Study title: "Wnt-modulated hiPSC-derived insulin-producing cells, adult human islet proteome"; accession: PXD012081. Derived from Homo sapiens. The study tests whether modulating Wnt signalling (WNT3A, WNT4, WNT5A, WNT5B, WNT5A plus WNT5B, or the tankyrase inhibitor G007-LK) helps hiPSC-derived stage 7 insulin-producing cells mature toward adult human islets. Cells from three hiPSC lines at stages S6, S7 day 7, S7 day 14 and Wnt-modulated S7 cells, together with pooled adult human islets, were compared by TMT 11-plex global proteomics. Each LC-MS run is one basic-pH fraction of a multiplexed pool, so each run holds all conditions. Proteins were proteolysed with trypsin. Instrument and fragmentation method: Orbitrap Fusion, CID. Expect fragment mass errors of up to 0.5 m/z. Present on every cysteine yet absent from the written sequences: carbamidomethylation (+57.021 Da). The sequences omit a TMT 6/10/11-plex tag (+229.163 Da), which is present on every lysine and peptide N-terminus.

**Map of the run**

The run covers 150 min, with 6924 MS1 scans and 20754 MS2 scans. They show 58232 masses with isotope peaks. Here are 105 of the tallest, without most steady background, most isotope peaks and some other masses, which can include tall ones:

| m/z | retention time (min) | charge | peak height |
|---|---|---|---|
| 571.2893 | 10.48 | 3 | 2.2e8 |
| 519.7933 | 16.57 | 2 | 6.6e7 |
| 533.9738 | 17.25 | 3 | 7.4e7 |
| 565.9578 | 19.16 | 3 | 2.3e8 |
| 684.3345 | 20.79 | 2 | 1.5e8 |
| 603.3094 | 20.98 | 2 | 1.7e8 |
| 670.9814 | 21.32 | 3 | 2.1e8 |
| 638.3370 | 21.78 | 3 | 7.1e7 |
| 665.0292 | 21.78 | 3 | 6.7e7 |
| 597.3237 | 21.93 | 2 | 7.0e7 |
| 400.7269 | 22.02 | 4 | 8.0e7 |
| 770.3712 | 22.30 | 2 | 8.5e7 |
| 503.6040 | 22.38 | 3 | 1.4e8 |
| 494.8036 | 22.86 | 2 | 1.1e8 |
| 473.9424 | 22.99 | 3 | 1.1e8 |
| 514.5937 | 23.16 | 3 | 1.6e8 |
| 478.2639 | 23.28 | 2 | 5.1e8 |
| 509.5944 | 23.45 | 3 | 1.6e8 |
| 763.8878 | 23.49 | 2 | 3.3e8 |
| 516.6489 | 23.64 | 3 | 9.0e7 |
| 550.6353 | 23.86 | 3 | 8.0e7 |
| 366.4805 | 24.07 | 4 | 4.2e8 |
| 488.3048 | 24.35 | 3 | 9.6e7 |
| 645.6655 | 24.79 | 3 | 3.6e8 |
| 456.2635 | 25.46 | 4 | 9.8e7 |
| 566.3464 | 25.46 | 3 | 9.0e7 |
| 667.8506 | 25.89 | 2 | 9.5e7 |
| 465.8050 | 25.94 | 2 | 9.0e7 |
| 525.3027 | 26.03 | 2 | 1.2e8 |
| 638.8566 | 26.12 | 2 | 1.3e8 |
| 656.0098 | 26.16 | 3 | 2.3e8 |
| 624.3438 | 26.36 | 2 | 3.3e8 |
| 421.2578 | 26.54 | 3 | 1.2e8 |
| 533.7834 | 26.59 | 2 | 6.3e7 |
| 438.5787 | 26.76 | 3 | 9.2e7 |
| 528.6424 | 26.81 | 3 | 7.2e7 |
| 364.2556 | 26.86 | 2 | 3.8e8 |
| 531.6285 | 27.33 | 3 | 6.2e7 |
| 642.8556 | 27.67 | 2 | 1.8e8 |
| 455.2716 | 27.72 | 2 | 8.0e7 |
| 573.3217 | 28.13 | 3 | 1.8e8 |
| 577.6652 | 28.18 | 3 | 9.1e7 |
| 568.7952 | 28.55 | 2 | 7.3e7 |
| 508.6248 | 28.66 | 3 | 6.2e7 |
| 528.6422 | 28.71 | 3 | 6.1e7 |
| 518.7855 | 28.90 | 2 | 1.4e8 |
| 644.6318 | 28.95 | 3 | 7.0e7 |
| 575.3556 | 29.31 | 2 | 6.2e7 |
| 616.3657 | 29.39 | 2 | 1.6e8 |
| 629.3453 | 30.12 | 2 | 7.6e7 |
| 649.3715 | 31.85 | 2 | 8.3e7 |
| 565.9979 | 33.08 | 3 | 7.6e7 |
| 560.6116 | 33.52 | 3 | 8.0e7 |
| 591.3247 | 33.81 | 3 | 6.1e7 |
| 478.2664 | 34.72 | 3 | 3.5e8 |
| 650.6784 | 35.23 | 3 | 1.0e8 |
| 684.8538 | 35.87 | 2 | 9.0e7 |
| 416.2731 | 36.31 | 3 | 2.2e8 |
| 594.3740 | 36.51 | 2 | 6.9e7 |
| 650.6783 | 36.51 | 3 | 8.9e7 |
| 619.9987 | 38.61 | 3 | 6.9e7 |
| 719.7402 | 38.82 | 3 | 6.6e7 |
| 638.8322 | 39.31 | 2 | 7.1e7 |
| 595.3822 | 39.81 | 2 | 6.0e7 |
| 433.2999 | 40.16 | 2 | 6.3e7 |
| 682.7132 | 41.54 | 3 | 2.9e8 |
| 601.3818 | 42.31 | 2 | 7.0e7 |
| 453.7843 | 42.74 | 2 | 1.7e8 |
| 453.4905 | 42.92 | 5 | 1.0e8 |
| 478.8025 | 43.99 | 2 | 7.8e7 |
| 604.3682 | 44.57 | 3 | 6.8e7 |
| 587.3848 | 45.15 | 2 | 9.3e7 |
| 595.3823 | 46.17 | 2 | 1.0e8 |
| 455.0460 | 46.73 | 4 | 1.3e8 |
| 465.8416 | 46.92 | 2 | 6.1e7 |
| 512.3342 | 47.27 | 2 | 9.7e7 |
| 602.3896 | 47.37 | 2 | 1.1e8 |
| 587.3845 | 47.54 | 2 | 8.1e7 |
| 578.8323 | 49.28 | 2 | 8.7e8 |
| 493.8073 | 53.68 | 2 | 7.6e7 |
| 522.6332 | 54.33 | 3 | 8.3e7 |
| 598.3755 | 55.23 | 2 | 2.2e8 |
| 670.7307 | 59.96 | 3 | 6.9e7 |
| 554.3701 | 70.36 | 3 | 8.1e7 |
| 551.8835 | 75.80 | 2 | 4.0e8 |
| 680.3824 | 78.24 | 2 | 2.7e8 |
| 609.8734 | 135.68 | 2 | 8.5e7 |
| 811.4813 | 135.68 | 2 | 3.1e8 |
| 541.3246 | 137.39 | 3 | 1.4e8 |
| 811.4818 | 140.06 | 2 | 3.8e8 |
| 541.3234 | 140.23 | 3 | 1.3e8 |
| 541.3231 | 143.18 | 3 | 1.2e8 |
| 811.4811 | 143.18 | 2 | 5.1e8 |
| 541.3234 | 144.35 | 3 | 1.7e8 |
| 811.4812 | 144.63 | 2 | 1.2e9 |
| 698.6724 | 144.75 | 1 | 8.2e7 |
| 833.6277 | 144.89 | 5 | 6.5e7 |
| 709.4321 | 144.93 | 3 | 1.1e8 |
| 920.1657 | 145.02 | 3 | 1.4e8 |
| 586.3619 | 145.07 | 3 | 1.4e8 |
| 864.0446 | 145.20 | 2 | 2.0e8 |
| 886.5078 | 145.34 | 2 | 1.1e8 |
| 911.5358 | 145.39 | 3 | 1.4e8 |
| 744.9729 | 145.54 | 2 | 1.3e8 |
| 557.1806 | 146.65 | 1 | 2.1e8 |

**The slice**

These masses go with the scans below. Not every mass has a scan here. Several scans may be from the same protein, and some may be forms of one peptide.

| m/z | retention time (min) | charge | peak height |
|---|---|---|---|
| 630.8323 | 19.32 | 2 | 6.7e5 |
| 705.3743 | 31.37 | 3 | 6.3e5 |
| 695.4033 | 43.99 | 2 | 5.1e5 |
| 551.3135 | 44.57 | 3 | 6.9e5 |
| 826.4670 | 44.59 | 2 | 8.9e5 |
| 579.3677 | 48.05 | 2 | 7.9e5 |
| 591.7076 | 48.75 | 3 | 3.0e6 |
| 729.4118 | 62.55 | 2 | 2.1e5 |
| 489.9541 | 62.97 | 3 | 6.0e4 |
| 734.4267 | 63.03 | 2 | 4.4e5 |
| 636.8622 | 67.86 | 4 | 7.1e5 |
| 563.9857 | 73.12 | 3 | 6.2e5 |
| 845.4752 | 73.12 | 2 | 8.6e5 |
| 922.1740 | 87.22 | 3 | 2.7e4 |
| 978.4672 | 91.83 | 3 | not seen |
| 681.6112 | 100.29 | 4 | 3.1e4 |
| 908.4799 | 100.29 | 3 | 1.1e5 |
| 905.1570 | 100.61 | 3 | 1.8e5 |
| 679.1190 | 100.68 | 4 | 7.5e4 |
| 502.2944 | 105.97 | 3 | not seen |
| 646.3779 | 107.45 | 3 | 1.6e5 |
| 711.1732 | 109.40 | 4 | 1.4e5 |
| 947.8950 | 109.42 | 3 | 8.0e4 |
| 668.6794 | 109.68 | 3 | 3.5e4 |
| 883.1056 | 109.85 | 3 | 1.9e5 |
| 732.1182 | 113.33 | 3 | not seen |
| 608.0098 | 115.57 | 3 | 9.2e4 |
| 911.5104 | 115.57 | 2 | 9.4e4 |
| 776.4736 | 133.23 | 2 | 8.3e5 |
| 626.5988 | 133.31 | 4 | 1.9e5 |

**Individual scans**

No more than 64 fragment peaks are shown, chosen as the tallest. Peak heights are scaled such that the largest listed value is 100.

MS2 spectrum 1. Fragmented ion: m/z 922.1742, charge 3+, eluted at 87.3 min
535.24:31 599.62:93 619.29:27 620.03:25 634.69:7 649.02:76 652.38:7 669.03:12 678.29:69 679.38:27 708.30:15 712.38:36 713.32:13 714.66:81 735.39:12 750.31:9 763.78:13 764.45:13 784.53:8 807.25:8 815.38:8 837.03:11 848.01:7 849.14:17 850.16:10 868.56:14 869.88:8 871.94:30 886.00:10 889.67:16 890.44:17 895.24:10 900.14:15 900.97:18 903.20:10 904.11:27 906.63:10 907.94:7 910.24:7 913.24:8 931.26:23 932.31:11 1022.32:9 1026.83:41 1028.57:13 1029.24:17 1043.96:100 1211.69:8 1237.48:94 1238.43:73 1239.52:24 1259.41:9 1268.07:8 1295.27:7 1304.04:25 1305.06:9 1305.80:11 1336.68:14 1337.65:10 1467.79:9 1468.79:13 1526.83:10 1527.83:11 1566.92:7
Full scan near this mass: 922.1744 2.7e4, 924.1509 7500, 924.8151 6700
Peak identities:
- b9++, 599.62
- y11++, 619.29
- b10++, 649.02
- y12++, 669.03
- b4, 678.29
- b4 iso1, 679.38
- y8, 712.38
- y8 iso1, 713.32
- b11++, 714.66
- b5, 735.39
- b12++, 763.78
- b14++, 848.01
- y16-H2O++, 907.94
- b7-H2O, 913.24
- b7, 931.26
- b7 iso1, 932.31
- b15++, 1026.83
- y19++, 1043.96
- y11, 1237.48
- y11 iso1, 1238.43
- b21++, 1259.41
- b22++, 1295.27
- y12, 1336.68
- y12 iso1, 1337.65
- y13, 1467.79
- b12, 1526.83
- b12 iso1, 1527.83
- y14, 1566.92
Candidate: GLYDGPVHEVMVPAKPGSGAPAR selected as M+1
Confidence in the match: confident, 99%
Protein: Dihydropyrimidinase-related protein 4 (DPYSL4, O14531)

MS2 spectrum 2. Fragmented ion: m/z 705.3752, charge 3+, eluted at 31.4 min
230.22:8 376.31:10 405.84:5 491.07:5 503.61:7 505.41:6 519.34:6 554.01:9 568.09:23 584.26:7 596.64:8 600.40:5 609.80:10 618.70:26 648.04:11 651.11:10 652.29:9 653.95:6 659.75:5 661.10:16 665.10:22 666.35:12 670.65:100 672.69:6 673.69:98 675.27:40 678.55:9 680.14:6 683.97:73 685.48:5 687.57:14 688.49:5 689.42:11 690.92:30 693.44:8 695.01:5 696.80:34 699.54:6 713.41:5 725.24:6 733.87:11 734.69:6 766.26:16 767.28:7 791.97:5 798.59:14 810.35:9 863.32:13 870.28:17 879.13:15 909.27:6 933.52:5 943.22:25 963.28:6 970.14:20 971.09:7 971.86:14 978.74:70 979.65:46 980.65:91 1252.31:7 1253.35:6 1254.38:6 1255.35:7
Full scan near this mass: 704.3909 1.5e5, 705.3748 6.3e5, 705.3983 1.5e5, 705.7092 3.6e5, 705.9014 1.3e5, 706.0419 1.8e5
Peak identities:
- y1, 376.31
- b5++, 568.09
- b6-NH3++ or b6-H2O++, 609.80
- b6++, 618.70
- b3, 648.04
- y3, 665.10
- b7-NH3++ or b7-H2O++, 666.35
- b7++, 675.27
- y8++, 733.87
- y4, 766.26
- y4 iso1, 767.28
- y9++, 798.59
- y10++, 863.32
- b10++, 870.28
- y5, 879.13
- y6-NH3, 963.28
Candidate: CEEKETLTCEK
Confidence in the match: confident, 99%
Protein: Zinc finger protein 652 (ZNF652, Q9Y2D9)

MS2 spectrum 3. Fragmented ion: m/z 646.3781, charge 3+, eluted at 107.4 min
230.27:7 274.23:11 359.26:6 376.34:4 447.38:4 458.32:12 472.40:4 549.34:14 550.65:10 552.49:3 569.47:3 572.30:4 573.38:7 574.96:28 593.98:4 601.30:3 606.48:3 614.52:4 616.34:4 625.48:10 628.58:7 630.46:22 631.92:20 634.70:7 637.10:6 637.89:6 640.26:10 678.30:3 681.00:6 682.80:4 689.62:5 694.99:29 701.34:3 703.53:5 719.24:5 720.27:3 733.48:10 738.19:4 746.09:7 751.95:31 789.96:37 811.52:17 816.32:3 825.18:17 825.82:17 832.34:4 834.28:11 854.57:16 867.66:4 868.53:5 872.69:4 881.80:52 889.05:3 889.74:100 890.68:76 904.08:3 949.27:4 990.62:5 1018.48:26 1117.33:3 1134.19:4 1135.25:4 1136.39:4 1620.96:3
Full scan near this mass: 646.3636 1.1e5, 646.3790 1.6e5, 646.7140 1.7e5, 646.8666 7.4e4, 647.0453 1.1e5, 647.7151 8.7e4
Peak identities:
- b1, 359.26
- b2, 472.40
- y4, 549.34
- b3, 573.38
- y7++, 574.96
- b7++ or y8-H2O++, 630.46
- y5, 678.30
- y9++, 682.80
- b8++, 694.99
- y10++, 733.48
- b9++, 751.95
- y11++, 789.96
- b10++, 825.82
- b11++, 881.80
- y6-NH3, 1018.48
Candidate: ELTSELKENFIR
Confidence in the match: confident, 99%
Protein: Neutrophil gelatinase-associated lipocalin (LCN2, P80188)

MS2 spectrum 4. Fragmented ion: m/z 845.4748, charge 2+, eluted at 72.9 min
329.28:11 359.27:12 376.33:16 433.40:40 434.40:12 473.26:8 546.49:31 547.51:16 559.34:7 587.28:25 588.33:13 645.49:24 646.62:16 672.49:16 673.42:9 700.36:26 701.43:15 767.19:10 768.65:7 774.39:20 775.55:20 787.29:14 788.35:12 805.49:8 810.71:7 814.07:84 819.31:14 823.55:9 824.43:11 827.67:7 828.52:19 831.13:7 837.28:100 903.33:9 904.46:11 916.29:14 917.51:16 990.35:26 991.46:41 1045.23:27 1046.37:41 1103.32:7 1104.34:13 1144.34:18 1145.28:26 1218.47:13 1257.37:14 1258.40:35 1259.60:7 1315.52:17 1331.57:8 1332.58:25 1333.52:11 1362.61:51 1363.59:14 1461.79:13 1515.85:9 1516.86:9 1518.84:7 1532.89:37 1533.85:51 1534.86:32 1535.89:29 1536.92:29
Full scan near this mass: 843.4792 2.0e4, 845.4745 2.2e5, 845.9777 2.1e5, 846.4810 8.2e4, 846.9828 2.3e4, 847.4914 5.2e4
Peak identities:
- b1, 359.27
- y1, 376.33
- y2, 433.40
- y2 iso1, 434.40
- b2, 473.26
- y3, 546.49
- a3, 559.34
- b3, 587.28
- b3 iso1, 588.33
- y4, 645.49
- a4, 672.49
- b4, 700.36
- b4 iso1, 701.43
- y5, 774.39
- b5, 787.29
- parent-NH3++, 837.28
- y6, 903.33
- b6, 916.29
- y7, 990.35
- y10, 1331.57
Candidate: ENNLSEEVLGK
Confidence in the match: confident, 99%
Protein: Disks large-associated protein 4 (DLGAP4, Q9Y2H0)

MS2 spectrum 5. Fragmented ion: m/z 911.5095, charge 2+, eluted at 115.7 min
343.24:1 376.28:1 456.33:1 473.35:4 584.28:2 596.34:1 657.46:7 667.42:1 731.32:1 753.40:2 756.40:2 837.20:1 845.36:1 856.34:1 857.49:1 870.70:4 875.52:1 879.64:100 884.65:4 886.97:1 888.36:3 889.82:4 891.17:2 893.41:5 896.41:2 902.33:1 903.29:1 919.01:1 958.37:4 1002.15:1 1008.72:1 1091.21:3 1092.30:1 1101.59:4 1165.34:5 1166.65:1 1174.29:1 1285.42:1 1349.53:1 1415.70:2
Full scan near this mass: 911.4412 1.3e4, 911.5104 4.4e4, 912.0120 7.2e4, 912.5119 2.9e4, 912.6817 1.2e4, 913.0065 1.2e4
Peak identities:
- b3, 584.28
Candidate: LLQM[+15.9949]PSVVNYSGLR
Confidence in the match: fairly confident, 90%
Protein: Inverted formin-2 (INF2, Q27J81)

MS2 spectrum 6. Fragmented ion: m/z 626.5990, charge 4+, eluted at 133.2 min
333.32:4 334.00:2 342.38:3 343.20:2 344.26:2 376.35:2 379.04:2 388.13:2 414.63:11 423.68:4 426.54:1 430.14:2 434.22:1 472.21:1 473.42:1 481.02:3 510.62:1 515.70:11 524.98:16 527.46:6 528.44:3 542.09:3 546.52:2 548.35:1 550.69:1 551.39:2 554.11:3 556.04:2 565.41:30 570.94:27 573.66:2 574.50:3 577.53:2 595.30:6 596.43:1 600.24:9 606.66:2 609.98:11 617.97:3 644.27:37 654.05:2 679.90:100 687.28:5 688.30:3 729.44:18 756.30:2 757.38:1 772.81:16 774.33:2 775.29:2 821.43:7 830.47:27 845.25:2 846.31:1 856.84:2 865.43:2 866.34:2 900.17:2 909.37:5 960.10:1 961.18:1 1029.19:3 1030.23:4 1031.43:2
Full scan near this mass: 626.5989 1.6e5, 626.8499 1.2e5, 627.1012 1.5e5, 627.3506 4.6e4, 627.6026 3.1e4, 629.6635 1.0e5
Peak identities:
- y12-H2O+++ or y12-NH3+++, 524.98
- b10++, 565.41
- y10++, 687.28
- y5, 774.33
- y14++, 909.37
Candidate: AEGGAADLDTQRSDIATLLK
Confidence in the match: fairly confident, 90%
Protein: Ubiquitin carboxyl-terminal hydrolase 15 (USP15, Q9Y4E8)

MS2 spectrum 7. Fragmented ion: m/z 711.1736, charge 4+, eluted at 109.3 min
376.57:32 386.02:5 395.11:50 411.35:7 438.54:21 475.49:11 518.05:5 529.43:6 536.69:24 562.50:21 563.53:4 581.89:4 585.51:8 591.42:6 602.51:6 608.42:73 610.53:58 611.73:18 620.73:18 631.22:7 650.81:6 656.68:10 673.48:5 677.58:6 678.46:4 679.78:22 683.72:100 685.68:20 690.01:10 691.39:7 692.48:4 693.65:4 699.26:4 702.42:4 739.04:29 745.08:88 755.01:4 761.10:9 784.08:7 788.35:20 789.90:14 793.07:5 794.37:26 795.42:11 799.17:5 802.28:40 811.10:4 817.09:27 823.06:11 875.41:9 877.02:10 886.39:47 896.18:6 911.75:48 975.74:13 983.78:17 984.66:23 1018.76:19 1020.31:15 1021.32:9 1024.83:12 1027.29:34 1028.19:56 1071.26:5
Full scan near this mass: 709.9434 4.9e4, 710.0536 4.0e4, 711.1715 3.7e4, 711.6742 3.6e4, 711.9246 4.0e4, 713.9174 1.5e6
Peak identities:
- y1, 376.57
- y5++, 395.11
- y6++, 438.54
- y2, 475.49
- y8++, 536.69
- y3, 562.50
- y3 iso1, 563.53
- y13+++, 608.42
- b4, 610.53
- y10++, 620.73
- y4-H2O, 673.48
- y15+++, 683.72
- y4, 691.39
- y4 iso1, 692.48
- y17+++, 745.08
- y5, 788.35
- y11++, 799.17
- b11++, 802.28
- y6, 875.41
- b13++, 886.39
- y13++, 911.75
- b16-H2O++, 1018.76
- y15++, 1024.83
Candidate: LAPVPSPEPQKPAPVSPESVK
Confidence in the match: confident, 99%
Protein: Chromosome alignment-maintaining phosphoprotein 1 (CHAMP1, Q96JM3)

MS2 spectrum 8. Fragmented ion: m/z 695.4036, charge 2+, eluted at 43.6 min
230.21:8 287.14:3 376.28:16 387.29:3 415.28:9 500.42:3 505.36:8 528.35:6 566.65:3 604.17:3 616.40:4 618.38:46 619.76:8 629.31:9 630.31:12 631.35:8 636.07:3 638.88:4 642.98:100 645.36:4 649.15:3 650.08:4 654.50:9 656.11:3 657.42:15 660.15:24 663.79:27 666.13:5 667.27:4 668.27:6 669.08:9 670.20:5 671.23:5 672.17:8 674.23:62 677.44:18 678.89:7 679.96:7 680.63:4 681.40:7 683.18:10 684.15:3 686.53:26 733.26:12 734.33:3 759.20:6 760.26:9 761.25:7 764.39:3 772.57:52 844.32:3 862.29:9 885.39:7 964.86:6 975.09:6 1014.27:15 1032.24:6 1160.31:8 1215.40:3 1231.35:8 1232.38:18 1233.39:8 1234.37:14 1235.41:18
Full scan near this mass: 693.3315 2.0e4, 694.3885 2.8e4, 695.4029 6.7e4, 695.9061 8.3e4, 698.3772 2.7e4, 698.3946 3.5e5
Peak identities:
- b1, 287.14
- y1, 376.28
- a2, 387.29
- b2, 415.28
- a3, 500.42
- y2, 505.36
- b3, 528.35
- y3, 618.38
- a4, 629.31
- b4, 657.42
- parent-H2O++, 686.53
- y4, 733.26
- y4 iso1, 734.33
- b5, 772.57
- y5-H2O, 844.32
- y5, 862.29
- b6, 885.39
Candidate: GQLEDLEK
Confidence in the match: confident, 99%
Protein: Girdin (CCDC88A, Q3V6T2)

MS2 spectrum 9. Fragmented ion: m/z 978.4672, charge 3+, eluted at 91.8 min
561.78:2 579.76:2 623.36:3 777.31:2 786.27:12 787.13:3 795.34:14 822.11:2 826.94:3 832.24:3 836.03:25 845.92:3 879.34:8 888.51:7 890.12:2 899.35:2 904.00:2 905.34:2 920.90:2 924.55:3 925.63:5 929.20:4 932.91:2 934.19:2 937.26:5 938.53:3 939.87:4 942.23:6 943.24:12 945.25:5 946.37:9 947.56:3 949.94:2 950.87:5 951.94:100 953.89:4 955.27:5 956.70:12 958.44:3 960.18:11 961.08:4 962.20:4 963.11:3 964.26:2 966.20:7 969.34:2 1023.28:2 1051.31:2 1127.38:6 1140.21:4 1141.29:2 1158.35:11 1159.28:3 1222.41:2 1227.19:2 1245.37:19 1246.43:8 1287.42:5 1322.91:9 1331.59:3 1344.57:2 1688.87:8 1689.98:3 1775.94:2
Peak identities:
- y11++, 579.76
- y12++, 623.36
- b12-H2O++, 786.27
- b12++, 795.34
- b5-NH3, 822.11
- y8, 832.24
- b13-H2O++, 836.03
- b14-H2O++, 879.34
- y9-H2O, 942.23
- y9-NH3, 943.24
- y18++, 953.89
- y9, 960.18
- y9 iso1, 961.08
- b17++, 1051.31
- y11, 1158.35
- y11 iso1, 1159.28
- b21-H2O++, 1222.41
- y12, 1245.37
- y12 iso1, 1246.43
- b9, 1287.42
- b23-H2O++ or b23-NH3++, 1322.91
- b23++, 1331.59
- y13, 1344.57
Candidate: SCQSM[+15.9949]TSLFSNTVSPTQDGTSSLPR
Confidence in the match: fairly confident, 90%
Protein: Tetratricopeptide repeat protein 28 (TTC28, Q96AY4)

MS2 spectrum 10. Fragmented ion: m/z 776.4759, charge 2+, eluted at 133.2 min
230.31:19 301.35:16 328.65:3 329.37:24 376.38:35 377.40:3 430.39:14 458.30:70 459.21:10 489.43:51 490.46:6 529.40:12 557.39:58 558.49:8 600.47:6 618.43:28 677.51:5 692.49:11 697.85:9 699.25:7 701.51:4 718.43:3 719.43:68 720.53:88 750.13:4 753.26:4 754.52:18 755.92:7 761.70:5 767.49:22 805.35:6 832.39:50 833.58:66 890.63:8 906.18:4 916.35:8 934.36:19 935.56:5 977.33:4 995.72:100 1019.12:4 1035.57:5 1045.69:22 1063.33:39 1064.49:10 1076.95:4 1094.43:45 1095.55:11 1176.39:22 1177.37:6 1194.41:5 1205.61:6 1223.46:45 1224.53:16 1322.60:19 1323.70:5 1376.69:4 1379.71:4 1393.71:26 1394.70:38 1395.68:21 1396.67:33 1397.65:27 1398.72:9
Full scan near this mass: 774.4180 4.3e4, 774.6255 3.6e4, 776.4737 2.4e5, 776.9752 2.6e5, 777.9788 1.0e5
Peak identities:
- a1, 301.35
- b1, 329.37
- y1, 376.38
- y1 iso1, 377.40
- a2, 430.39
- b2, 458.30
- b2 iso1, 459.21
- y2, 489.43
- y2 iso1, 490.46
- a3, 529.40
- b3, 557.39
- b3 iso1, 558.49
- y3-H2O, 600.47
- y3, 618.43
- a4, 692.49
- y4-H2O, 701.51
- y4, 719.43
- b4, 720.53
- parent-H2O++, 767.49
- y5, 832.39
- b5, 833.58
- b6, 934.36
- b6 iso1, 935.56
- y6, 995.72
- a7, 1035.57
- b7-H2O, 1045.69
- y7, 1094.43
- y7 iso1, 1095.55
- y8-H2O, 1205.61
- y8, 1223.46
- y8 iso1, 1224.53
Candidate: VEVYLTELK
Confidence in the match: confident, 99%
Protein: Ubiquitin carboxyl-terminal hydrolase 15 (USP15, Q9Y4E8)

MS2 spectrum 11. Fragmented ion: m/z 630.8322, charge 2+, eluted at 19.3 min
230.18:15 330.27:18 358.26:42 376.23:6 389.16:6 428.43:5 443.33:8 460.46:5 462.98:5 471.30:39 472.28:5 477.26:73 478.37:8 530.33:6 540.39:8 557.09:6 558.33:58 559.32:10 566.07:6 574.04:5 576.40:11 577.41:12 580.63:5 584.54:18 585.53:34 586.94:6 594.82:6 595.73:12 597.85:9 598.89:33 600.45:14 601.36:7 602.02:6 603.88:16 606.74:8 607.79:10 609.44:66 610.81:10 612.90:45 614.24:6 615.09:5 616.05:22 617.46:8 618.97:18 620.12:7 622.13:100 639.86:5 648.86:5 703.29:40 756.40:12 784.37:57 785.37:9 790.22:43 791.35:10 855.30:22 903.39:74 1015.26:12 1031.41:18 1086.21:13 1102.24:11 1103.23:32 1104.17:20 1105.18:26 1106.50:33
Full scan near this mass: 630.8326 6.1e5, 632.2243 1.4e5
Peak identities:
- a1, 330.27
- b1, 358.26
- y3-NH3, 389.16
- a2, 443.33
- b2, 471.30
- b2 iso1, 472.28
- y4, 477.26
- y4 iso1, 478.37
- a3, 530.33
- b3-H2O, 540.39
- b3, 558.33
- b3 iso1, 559.32
- parent-H2O++, 622.13
- y6, 703.29
- a5, 756.40
- b5, 784.37
- b5 iso1, 785.37
- y7, 790.22
- y7 iso1, 791.35
- y8, 903.39
Candidate: QLSPEACAR
Confidence in the match: confident, 99%
Protein: F-box/LRR-repeat protein 19 (FBXL19, Q6PCT2)

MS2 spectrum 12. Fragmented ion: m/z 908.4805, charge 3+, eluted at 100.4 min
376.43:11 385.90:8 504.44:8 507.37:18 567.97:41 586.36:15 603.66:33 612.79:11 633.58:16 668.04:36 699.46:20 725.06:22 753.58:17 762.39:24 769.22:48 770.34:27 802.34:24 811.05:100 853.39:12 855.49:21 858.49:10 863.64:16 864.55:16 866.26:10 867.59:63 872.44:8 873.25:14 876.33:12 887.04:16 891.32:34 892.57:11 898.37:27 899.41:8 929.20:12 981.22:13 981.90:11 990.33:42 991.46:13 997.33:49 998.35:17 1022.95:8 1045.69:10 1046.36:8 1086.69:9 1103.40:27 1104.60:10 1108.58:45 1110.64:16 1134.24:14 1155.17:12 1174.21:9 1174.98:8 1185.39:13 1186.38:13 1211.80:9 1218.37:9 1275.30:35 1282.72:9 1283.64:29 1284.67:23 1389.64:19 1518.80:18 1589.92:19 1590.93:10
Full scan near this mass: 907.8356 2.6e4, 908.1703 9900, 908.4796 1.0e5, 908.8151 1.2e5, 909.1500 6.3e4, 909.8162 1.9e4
Peak identities:
- b6++, 385.90
- y2, 504.44
- b9++, 567.97
- b4, 586.36
- b10++, 603.66
- b11++, 668.04
- b5, 699.46
- b12++, 725.06
- b13++, 753.58
- y4, 762.39
- b14++, 811.05
- b15-H2O++, 858.49
- b15++, 867.59
- y5-H2O, 873.25
- y5, 891.32
- b7, 898.37
- b7 iso1, 899.41
- b17++, 981.90
- y6, 990.33
- y6 iso1, 991.46
- b8, 997.33
- b8 iso1, 998.35
- b18++, 1046.36
- y7, 1103.40
- b19++, 1110.64
- y8, 1218.37
- y9, 1275.30
- y10, 1389.64
- y11, 1518.80
Candidate: DLGALAQVHAENGDIVEEEQK
Confidence in the match: confident, 99%
Protein: Dihydropyrimidinase-related protein 4 (DPYSL4, O14531)

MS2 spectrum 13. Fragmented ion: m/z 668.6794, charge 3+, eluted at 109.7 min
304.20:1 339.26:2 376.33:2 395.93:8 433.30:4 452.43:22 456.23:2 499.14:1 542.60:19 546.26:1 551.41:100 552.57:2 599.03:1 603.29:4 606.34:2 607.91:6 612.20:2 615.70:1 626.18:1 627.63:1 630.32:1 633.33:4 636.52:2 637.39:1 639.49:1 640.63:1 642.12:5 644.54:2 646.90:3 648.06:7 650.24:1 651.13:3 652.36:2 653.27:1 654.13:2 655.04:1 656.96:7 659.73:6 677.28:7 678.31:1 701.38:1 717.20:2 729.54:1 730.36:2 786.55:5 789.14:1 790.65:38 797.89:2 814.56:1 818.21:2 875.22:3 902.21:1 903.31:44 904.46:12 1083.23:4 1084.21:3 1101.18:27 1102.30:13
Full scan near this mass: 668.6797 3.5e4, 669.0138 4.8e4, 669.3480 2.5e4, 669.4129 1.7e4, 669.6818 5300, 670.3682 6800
Peak identities:
- b5++, 395.93
- y3, 433.30
- b6++, 452.43
- y10-H2O++ or y10-NH3++, 542.60
- y10++, 551.41
- y5, 603.29
- y11++, 607.91
- b10++, 644.54
- b4, 677.28
- b4 iso1, 678.31
- b13++, 786.55
- b5, 790.65
- y8, 875.22
- b6, 903.31
- b6 iso1, 904.46
- y10, 1101.18
- y10 iso1, 1102.30
Candidate: DNFALIPEGTNGIEER
Confidence in the match: confident, 99%
Protein: Dihydropyrimidinase-related protein 4 (DPYSL4, O14531)

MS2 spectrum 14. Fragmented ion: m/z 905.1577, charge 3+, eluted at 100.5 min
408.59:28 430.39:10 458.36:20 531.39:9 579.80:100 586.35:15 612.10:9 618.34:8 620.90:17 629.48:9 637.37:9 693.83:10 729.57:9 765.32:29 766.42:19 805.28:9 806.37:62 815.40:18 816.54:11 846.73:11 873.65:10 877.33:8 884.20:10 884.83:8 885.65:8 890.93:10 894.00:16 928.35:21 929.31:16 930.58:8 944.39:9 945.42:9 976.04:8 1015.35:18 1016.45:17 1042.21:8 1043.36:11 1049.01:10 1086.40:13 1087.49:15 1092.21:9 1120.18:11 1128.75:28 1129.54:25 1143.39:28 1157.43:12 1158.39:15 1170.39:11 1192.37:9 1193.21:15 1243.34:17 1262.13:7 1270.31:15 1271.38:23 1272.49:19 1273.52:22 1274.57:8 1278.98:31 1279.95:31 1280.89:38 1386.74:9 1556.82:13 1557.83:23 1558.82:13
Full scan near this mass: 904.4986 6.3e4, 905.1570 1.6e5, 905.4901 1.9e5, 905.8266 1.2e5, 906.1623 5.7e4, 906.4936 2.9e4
Peak identities:
- y4, 458.36
- b3, 531.39
- y9++, 579.80
- b4, 618.34
- b5, 765.32
- b5 iso1, 766.42
- b13-H2O++, 805.28
- y5, 815.40
- y5 iso1, 816.54
- b15++, 885.65
- b6, 928.35
- b6 iso1, 929.31
- y6, 944.39
- y7, 1015.35
- y8, 1086.40
- y18++, 1092.21
- b17++, 1128.75
- y9, 1157.43
- b8, 1170.39
- y20++, 1192.37
- b20-NH3++, 1262.13
- b20++, 1270.31
- b12, 1556.82
Candidate: TVTSFYNQSAIDAAAEKPSVR
Confidence in the match: confident, 99%
Protein: Branched-chain alpha-ketoacid dehydrogenase kinase (BCKDK, O14874)

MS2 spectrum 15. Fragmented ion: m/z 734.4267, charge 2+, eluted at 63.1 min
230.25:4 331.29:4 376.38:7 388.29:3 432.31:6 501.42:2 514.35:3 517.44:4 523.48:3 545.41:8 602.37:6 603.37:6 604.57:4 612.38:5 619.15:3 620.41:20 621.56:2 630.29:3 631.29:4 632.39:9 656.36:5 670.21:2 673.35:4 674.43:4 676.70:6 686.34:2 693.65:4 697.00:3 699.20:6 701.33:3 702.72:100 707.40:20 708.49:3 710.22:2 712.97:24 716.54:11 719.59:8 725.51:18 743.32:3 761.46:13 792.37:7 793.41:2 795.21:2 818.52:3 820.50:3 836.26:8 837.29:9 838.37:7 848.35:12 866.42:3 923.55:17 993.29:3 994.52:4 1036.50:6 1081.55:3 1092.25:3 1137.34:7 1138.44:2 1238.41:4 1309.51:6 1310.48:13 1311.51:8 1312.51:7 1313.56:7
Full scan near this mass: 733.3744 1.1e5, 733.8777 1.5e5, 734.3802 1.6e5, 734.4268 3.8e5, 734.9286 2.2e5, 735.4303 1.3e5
Peak identities:
- b1, 331.29
- b2, 432.31
- a3, 517.44
- b4, 602.37
- parent-H2O++, 725.51
- y8-H2O, 848.35
- y8, 866.42
- y9 or b7, 923.55
- b8, 994.52
- y10, 1036.50
Candidate: TTLGHLAAVEAR
Confidence in the match: fairly confident, 90%
Protein: Coiled-coil domain-containing protein 180 (CCDC180, Q9P1Z9)

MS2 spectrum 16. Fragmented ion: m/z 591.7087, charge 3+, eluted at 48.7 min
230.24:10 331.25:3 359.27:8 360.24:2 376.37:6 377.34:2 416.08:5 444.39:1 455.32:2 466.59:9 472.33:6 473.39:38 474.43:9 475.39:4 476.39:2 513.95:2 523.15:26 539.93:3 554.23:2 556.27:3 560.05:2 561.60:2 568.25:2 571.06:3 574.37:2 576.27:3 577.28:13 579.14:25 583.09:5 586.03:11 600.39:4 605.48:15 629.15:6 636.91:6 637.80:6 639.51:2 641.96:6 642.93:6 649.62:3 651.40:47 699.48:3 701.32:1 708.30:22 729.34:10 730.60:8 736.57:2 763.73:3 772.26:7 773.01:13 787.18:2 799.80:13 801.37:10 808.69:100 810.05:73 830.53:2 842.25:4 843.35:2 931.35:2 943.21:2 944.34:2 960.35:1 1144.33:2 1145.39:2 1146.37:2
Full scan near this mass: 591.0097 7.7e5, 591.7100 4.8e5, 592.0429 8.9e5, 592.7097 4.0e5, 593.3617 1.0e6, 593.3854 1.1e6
Peak identities:
- a1, 331.25
- b1, 359.27
- b1 iso1, 360.24
- y1, 376.37
- y1 iso1, 377.34
- y4++, 466.59
- y2, 473.39
- y2 iso1, 474.43
- y5-H2O++, 513.95
- y5++, 523.15
- parent-H2O+++, 586.03
- b3, 600.39
- b7-H2O++, 641.96
- y8++, 708.30
- b4, 729.34
- y3, 830.53
Candidate: ELQELTKPK
Confidence in the match: confident, 99%
Protein: Transmembrane protein 169 (TMEM169, Q96HH4)

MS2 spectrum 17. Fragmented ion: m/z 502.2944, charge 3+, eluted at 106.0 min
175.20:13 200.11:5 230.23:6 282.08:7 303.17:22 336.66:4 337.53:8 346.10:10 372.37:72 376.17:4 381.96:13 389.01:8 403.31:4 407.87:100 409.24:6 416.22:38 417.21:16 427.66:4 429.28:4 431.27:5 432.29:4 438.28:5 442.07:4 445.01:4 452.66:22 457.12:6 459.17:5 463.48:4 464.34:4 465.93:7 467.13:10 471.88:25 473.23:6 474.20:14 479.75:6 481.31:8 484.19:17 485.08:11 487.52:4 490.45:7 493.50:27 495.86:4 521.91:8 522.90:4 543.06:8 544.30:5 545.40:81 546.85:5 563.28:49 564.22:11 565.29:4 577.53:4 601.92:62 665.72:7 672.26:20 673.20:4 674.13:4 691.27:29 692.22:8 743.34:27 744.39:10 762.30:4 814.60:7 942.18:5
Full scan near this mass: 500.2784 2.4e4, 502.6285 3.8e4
Peak identities:
- y1, 175.20
- y2, 303.17
- y5++, 346.10
- b5++, 372.37
- y6++, 381.96
- b6++, 407.87
- y3, 416.22
- b7++, 471.88
- b3, 543.06
- b8++, 545.40
- y4, 563.28
- y4 iso1, 564.22
- b9++, 601.92
- b4, 672.26
- b4 iso1, 673.20
- y5, 691.27
- y5 iso1, 692.22
- b5, 743.34
- b5 iso1, 744.39
- y6, 762.30
- b6, 814.60
Candidate: LTVEAAQFIQR
Confidence in the match: confident, 99%
Protein: Steryl-sulfatase (STS, P08842)

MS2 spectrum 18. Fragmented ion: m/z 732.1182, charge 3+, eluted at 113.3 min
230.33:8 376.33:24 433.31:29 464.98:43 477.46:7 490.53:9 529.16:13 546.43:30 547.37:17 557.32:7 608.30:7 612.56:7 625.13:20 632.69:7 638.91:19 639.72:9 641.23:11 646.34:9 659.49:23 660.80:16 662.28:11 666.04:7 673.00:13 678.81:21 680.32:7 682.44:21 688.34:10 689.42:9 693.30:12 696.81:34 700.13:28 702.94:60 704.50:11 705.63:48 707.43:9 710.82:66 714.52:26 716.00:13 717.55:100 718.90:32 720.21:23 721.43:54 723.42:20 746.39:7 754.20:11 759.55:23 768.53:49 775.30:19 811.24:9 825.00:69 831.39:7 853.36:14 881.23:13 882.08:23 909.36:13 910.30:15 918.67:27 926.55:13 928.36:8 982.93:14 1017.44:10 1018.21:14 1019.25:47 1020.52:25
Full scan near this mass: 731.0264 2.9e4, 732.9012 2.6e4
Peak identities:
- y1, 376.33
- y2, 433.31
- b4++, 464.98
- b5++, 529.16
- y3, 546.43
- b6++, 557.32
- b7++, 638.91
- y4, 659.49
- b8++ or y11-H2O++, 682.44
- b10-H2O++, 759.55
- b10++, 768.53
- b11++, 825.00
- b13++, 910.30
- y7, 918.67
- y13++, 926.55
Candidate: LLKDQGYSTALIGK
Confidence in the match: confident, 99%
Protein: Steryl-sulfatase (STS, P08842)

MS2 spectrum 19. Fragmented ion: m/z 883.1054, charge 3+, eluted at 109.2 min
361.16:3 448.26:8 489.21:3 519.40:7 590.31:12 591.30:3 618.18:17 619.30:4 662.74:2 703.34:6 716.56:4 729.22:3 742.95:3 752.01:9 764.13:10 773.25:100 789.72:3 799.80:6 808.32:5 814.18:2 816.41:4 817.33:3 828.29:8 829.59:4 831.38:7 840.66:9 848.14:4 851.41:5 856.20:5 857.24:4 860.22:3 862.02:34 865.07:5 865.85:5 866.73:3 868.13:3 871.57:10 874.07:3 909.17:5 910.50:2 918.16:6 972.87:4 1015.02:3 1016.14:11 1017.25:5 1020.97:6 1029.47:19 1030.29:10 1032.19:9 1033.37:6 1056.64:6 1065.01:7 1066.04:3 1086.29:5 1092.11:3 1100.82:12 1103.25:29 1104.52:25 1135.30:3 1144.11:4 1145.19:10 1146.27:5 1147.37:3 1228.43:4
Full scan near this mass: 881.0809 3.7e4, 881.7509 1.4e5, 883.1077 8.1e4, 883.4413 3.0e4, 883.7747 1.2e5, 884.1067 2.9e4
Peak identities: nothing assigned
Candidate: unidentified

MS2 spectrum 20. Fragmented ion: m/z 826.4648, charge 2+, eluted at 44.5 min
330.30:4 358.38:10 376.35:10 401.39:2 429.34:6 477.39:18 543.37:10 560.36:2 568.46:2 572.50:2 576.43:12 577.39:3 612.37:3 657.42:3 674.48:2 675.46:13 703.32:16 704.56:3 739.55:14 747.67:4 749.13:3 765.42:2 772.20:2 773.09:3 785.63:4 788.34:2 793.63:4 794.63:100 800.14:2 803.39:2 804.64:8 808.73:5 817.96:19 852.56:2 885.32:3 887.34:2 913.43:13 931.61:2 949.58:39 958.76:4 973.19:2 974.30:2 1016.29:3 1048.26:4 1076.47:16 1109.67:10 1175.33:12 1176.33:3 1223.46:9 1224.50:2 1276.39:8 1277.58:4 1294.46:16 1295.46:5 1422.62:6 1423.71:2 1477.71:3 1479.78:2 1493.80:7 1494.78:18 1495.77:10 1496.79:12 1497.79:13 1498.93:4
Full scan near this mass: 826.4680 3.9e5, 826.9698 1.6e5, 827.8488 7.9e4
Peak identities:
- a1, 330.30
- b1, 358.38
- y1, 376.35
- a2, 401.39
- b2, 429.34
- y2, 477.39
- b3, 543.37
- y3, 576.43
- y3 iso1, 577.39
- y8++, 612.37
- a4, 675.46
- b4, 703.32
- y4, 739.55
- y5, 852.56
- b6, 913.43
- y6-H2O, 931.61
- y6, 949.58
- b7, 1076.47
- y7, 1109.67
- y8, 1223.46
- y8 iso1, 1224.50
- y9, 1294.46
- y9 iso1, 1295.46
Candidate: QANCPLYVTK
Confidence in the match: confident, 99%
Protein: Dihydropyrimidinase-related protein 4 (DPYSL4, O14531)

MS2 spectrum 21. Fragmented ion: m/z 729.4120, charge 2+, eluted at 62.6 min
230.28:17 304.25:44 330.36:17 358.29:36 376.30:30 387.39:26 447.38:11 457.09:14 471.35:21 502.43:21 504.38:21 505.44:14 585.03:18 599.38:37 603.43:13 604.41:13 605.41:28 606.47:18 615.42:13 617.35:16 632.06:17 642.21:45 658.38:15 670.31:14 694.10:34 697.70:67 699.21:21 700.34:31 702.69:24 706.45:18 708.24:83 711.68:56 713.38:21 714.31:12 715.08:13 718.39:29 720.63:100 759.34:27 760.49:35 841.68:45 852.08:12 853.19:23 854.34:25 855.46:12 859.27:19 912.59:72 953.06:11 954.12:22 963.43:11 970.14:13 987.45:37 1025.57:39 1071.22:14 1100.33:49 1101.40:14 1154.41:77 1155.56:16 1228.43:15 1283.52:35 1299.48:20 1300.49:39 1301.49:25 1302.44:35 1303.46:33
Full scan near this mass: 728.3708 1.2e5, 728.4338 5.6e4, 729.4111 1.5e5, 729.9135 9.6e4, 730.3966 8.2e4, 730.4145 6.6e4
Peak identities:
- y2, 304.25
- a1, 330.36
- b1, 358.29
- b2, 471.35
- b3, 599.38
- y5, 617.35
- y6-NH3, 713.38
- y6-NH3 iso1, 714.31
- parent-H2O++, 720.63
- b5, 841.68
- y7, 859.27
- b6, 912.59
- y8, 987.45
- b7, 1025.57
- y9, 1100.33
- y9 iso1, 1101.40
- b8, 1154.41
- b8 iso1, 1155.56
- b9, 1283.52
Candidate: QLQELALEER
Confidence in the match: confident, 99%
Protein: Peptide chain release factor 1, mitochondrial (MTRF1, O75570)

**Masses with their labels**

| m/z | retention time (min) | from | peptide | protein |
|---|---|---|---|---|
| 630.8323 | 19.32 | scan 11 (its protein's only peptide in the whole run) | QLSPEACAR | FBXL19 (rests on one peptide) |
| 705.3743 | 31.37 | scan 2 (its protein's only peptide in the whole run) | CEEKETLTCEK | ZNF652 (rests on one peptide) |
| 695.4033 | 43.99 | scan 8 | GQLEDLEK | CCDC88A |
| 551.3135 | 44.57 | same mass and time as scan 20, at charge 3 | QANCPLYVTK | DPYSL4 |
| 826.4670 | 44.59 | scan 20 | QANCPLYVTK | DPYSL4 |
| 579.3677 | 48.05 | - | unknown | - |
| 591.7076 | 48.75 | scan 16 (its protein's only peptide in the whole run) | ELQELTKPK | TMEM169 (rests on one peptide) |
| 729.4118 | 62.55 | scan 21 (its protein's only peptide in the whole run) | QLQELALEER | MTRF1 (rests on one peptide) |
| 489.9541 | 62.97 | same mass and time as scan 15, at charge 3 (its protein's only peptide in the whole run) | TTLGHLAAVEAR | CCDC180 (rests on one peptide) |
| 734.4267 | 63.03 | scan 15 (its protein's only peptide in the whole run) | TTLGHLAAVEAR | CCDC180 (rests on one peptide) |
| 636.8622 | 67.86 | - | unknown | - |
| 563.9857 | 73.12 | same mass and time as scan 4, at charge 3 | ENNLSEEVLGK | DLGAP4 |
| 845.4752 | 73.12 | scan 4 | ENNLSEEVLGK | DLGAP4 |
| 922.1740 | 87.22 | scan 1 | GLYDGPVHEVMVPAKPGSGAPAR selected as M+1 | DPYSL4 |
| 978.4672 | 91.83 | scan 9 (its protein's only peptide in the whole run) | SCQSM[+15.9949]TSLFSNTVSPTQDGTSSLPR | TTC28 (rests on one peptide) |
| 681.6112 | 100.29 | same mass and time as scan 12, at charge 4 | DLGALAQVHAENGDIVEEEQK | DPYSL4 |
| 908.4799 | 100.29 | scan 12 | DLGALAQVHAENGDIVEEEQK | DPYSL4 |
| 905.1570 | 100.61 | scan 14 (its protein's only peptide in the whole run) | TVTSFYNQSAIDAAAEKPSVR | BCKDK (rests on one peptide) |
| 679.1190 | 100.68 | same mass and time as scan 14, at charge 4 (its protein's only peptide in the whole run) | TVTSFYNQSAIDAAAEKPSVR | BCKDK (rests on one peptide) |
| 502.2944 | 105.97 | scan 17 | LTVEAAQFIQR | STS |
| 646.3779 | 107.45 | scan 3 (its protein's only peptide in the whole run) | ELTSELKENFIR | LCN2 (rests on one peptide) |
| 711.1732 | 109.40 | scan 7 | LAPVPSPEPQKPAPVSPESVK | CHAMP1 |
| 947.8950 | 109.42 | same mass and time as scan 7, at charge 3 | LAPVPSPEPQKPAPVSPESVK | CHAMP1 |
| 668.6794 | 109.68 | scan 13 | DNFALIPEGTNGIEER | DPYSL4 |
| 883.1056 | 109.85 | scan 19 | unknown | - |
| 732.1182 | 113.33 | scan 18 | LLKDQGYSTALIGK | STS |
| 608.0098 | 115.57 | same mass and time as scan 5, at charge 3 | LLQM[+15.9949]PSVVNYSGLR | INF2 |
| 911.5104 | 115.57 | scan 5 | LLQM[+15.9949]PSVVNYSGLR | INF2 |
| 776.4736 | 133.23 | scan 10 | VEVYLTELK | USP15 |
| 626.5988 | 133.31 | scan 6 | AEGGAADLDTQRSDIATLLK | USP15 |

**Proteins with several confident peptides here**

- Scans 1, 12, 13 and 20: 4 peptides of Dihydropyrimidinase-related protein 4 (DPYSL4, O14531). These scans cover residues 190-210, 245-254, 346-361 and 497-519 of its 572 residues.
- Scans 6 and 10: 2 peptides of Ubiquitin carboxyl-terminal hydrolase 15 (USP15, Q9Y4E8). These scans cover residues 2-21 and 129-137 of its 981 residues.
- Scans 17 and 18: 2 peptides of Steryl-sulfatase (STS, P08842). These scans cover residues 121-134 and 264-274 of its 583 residues.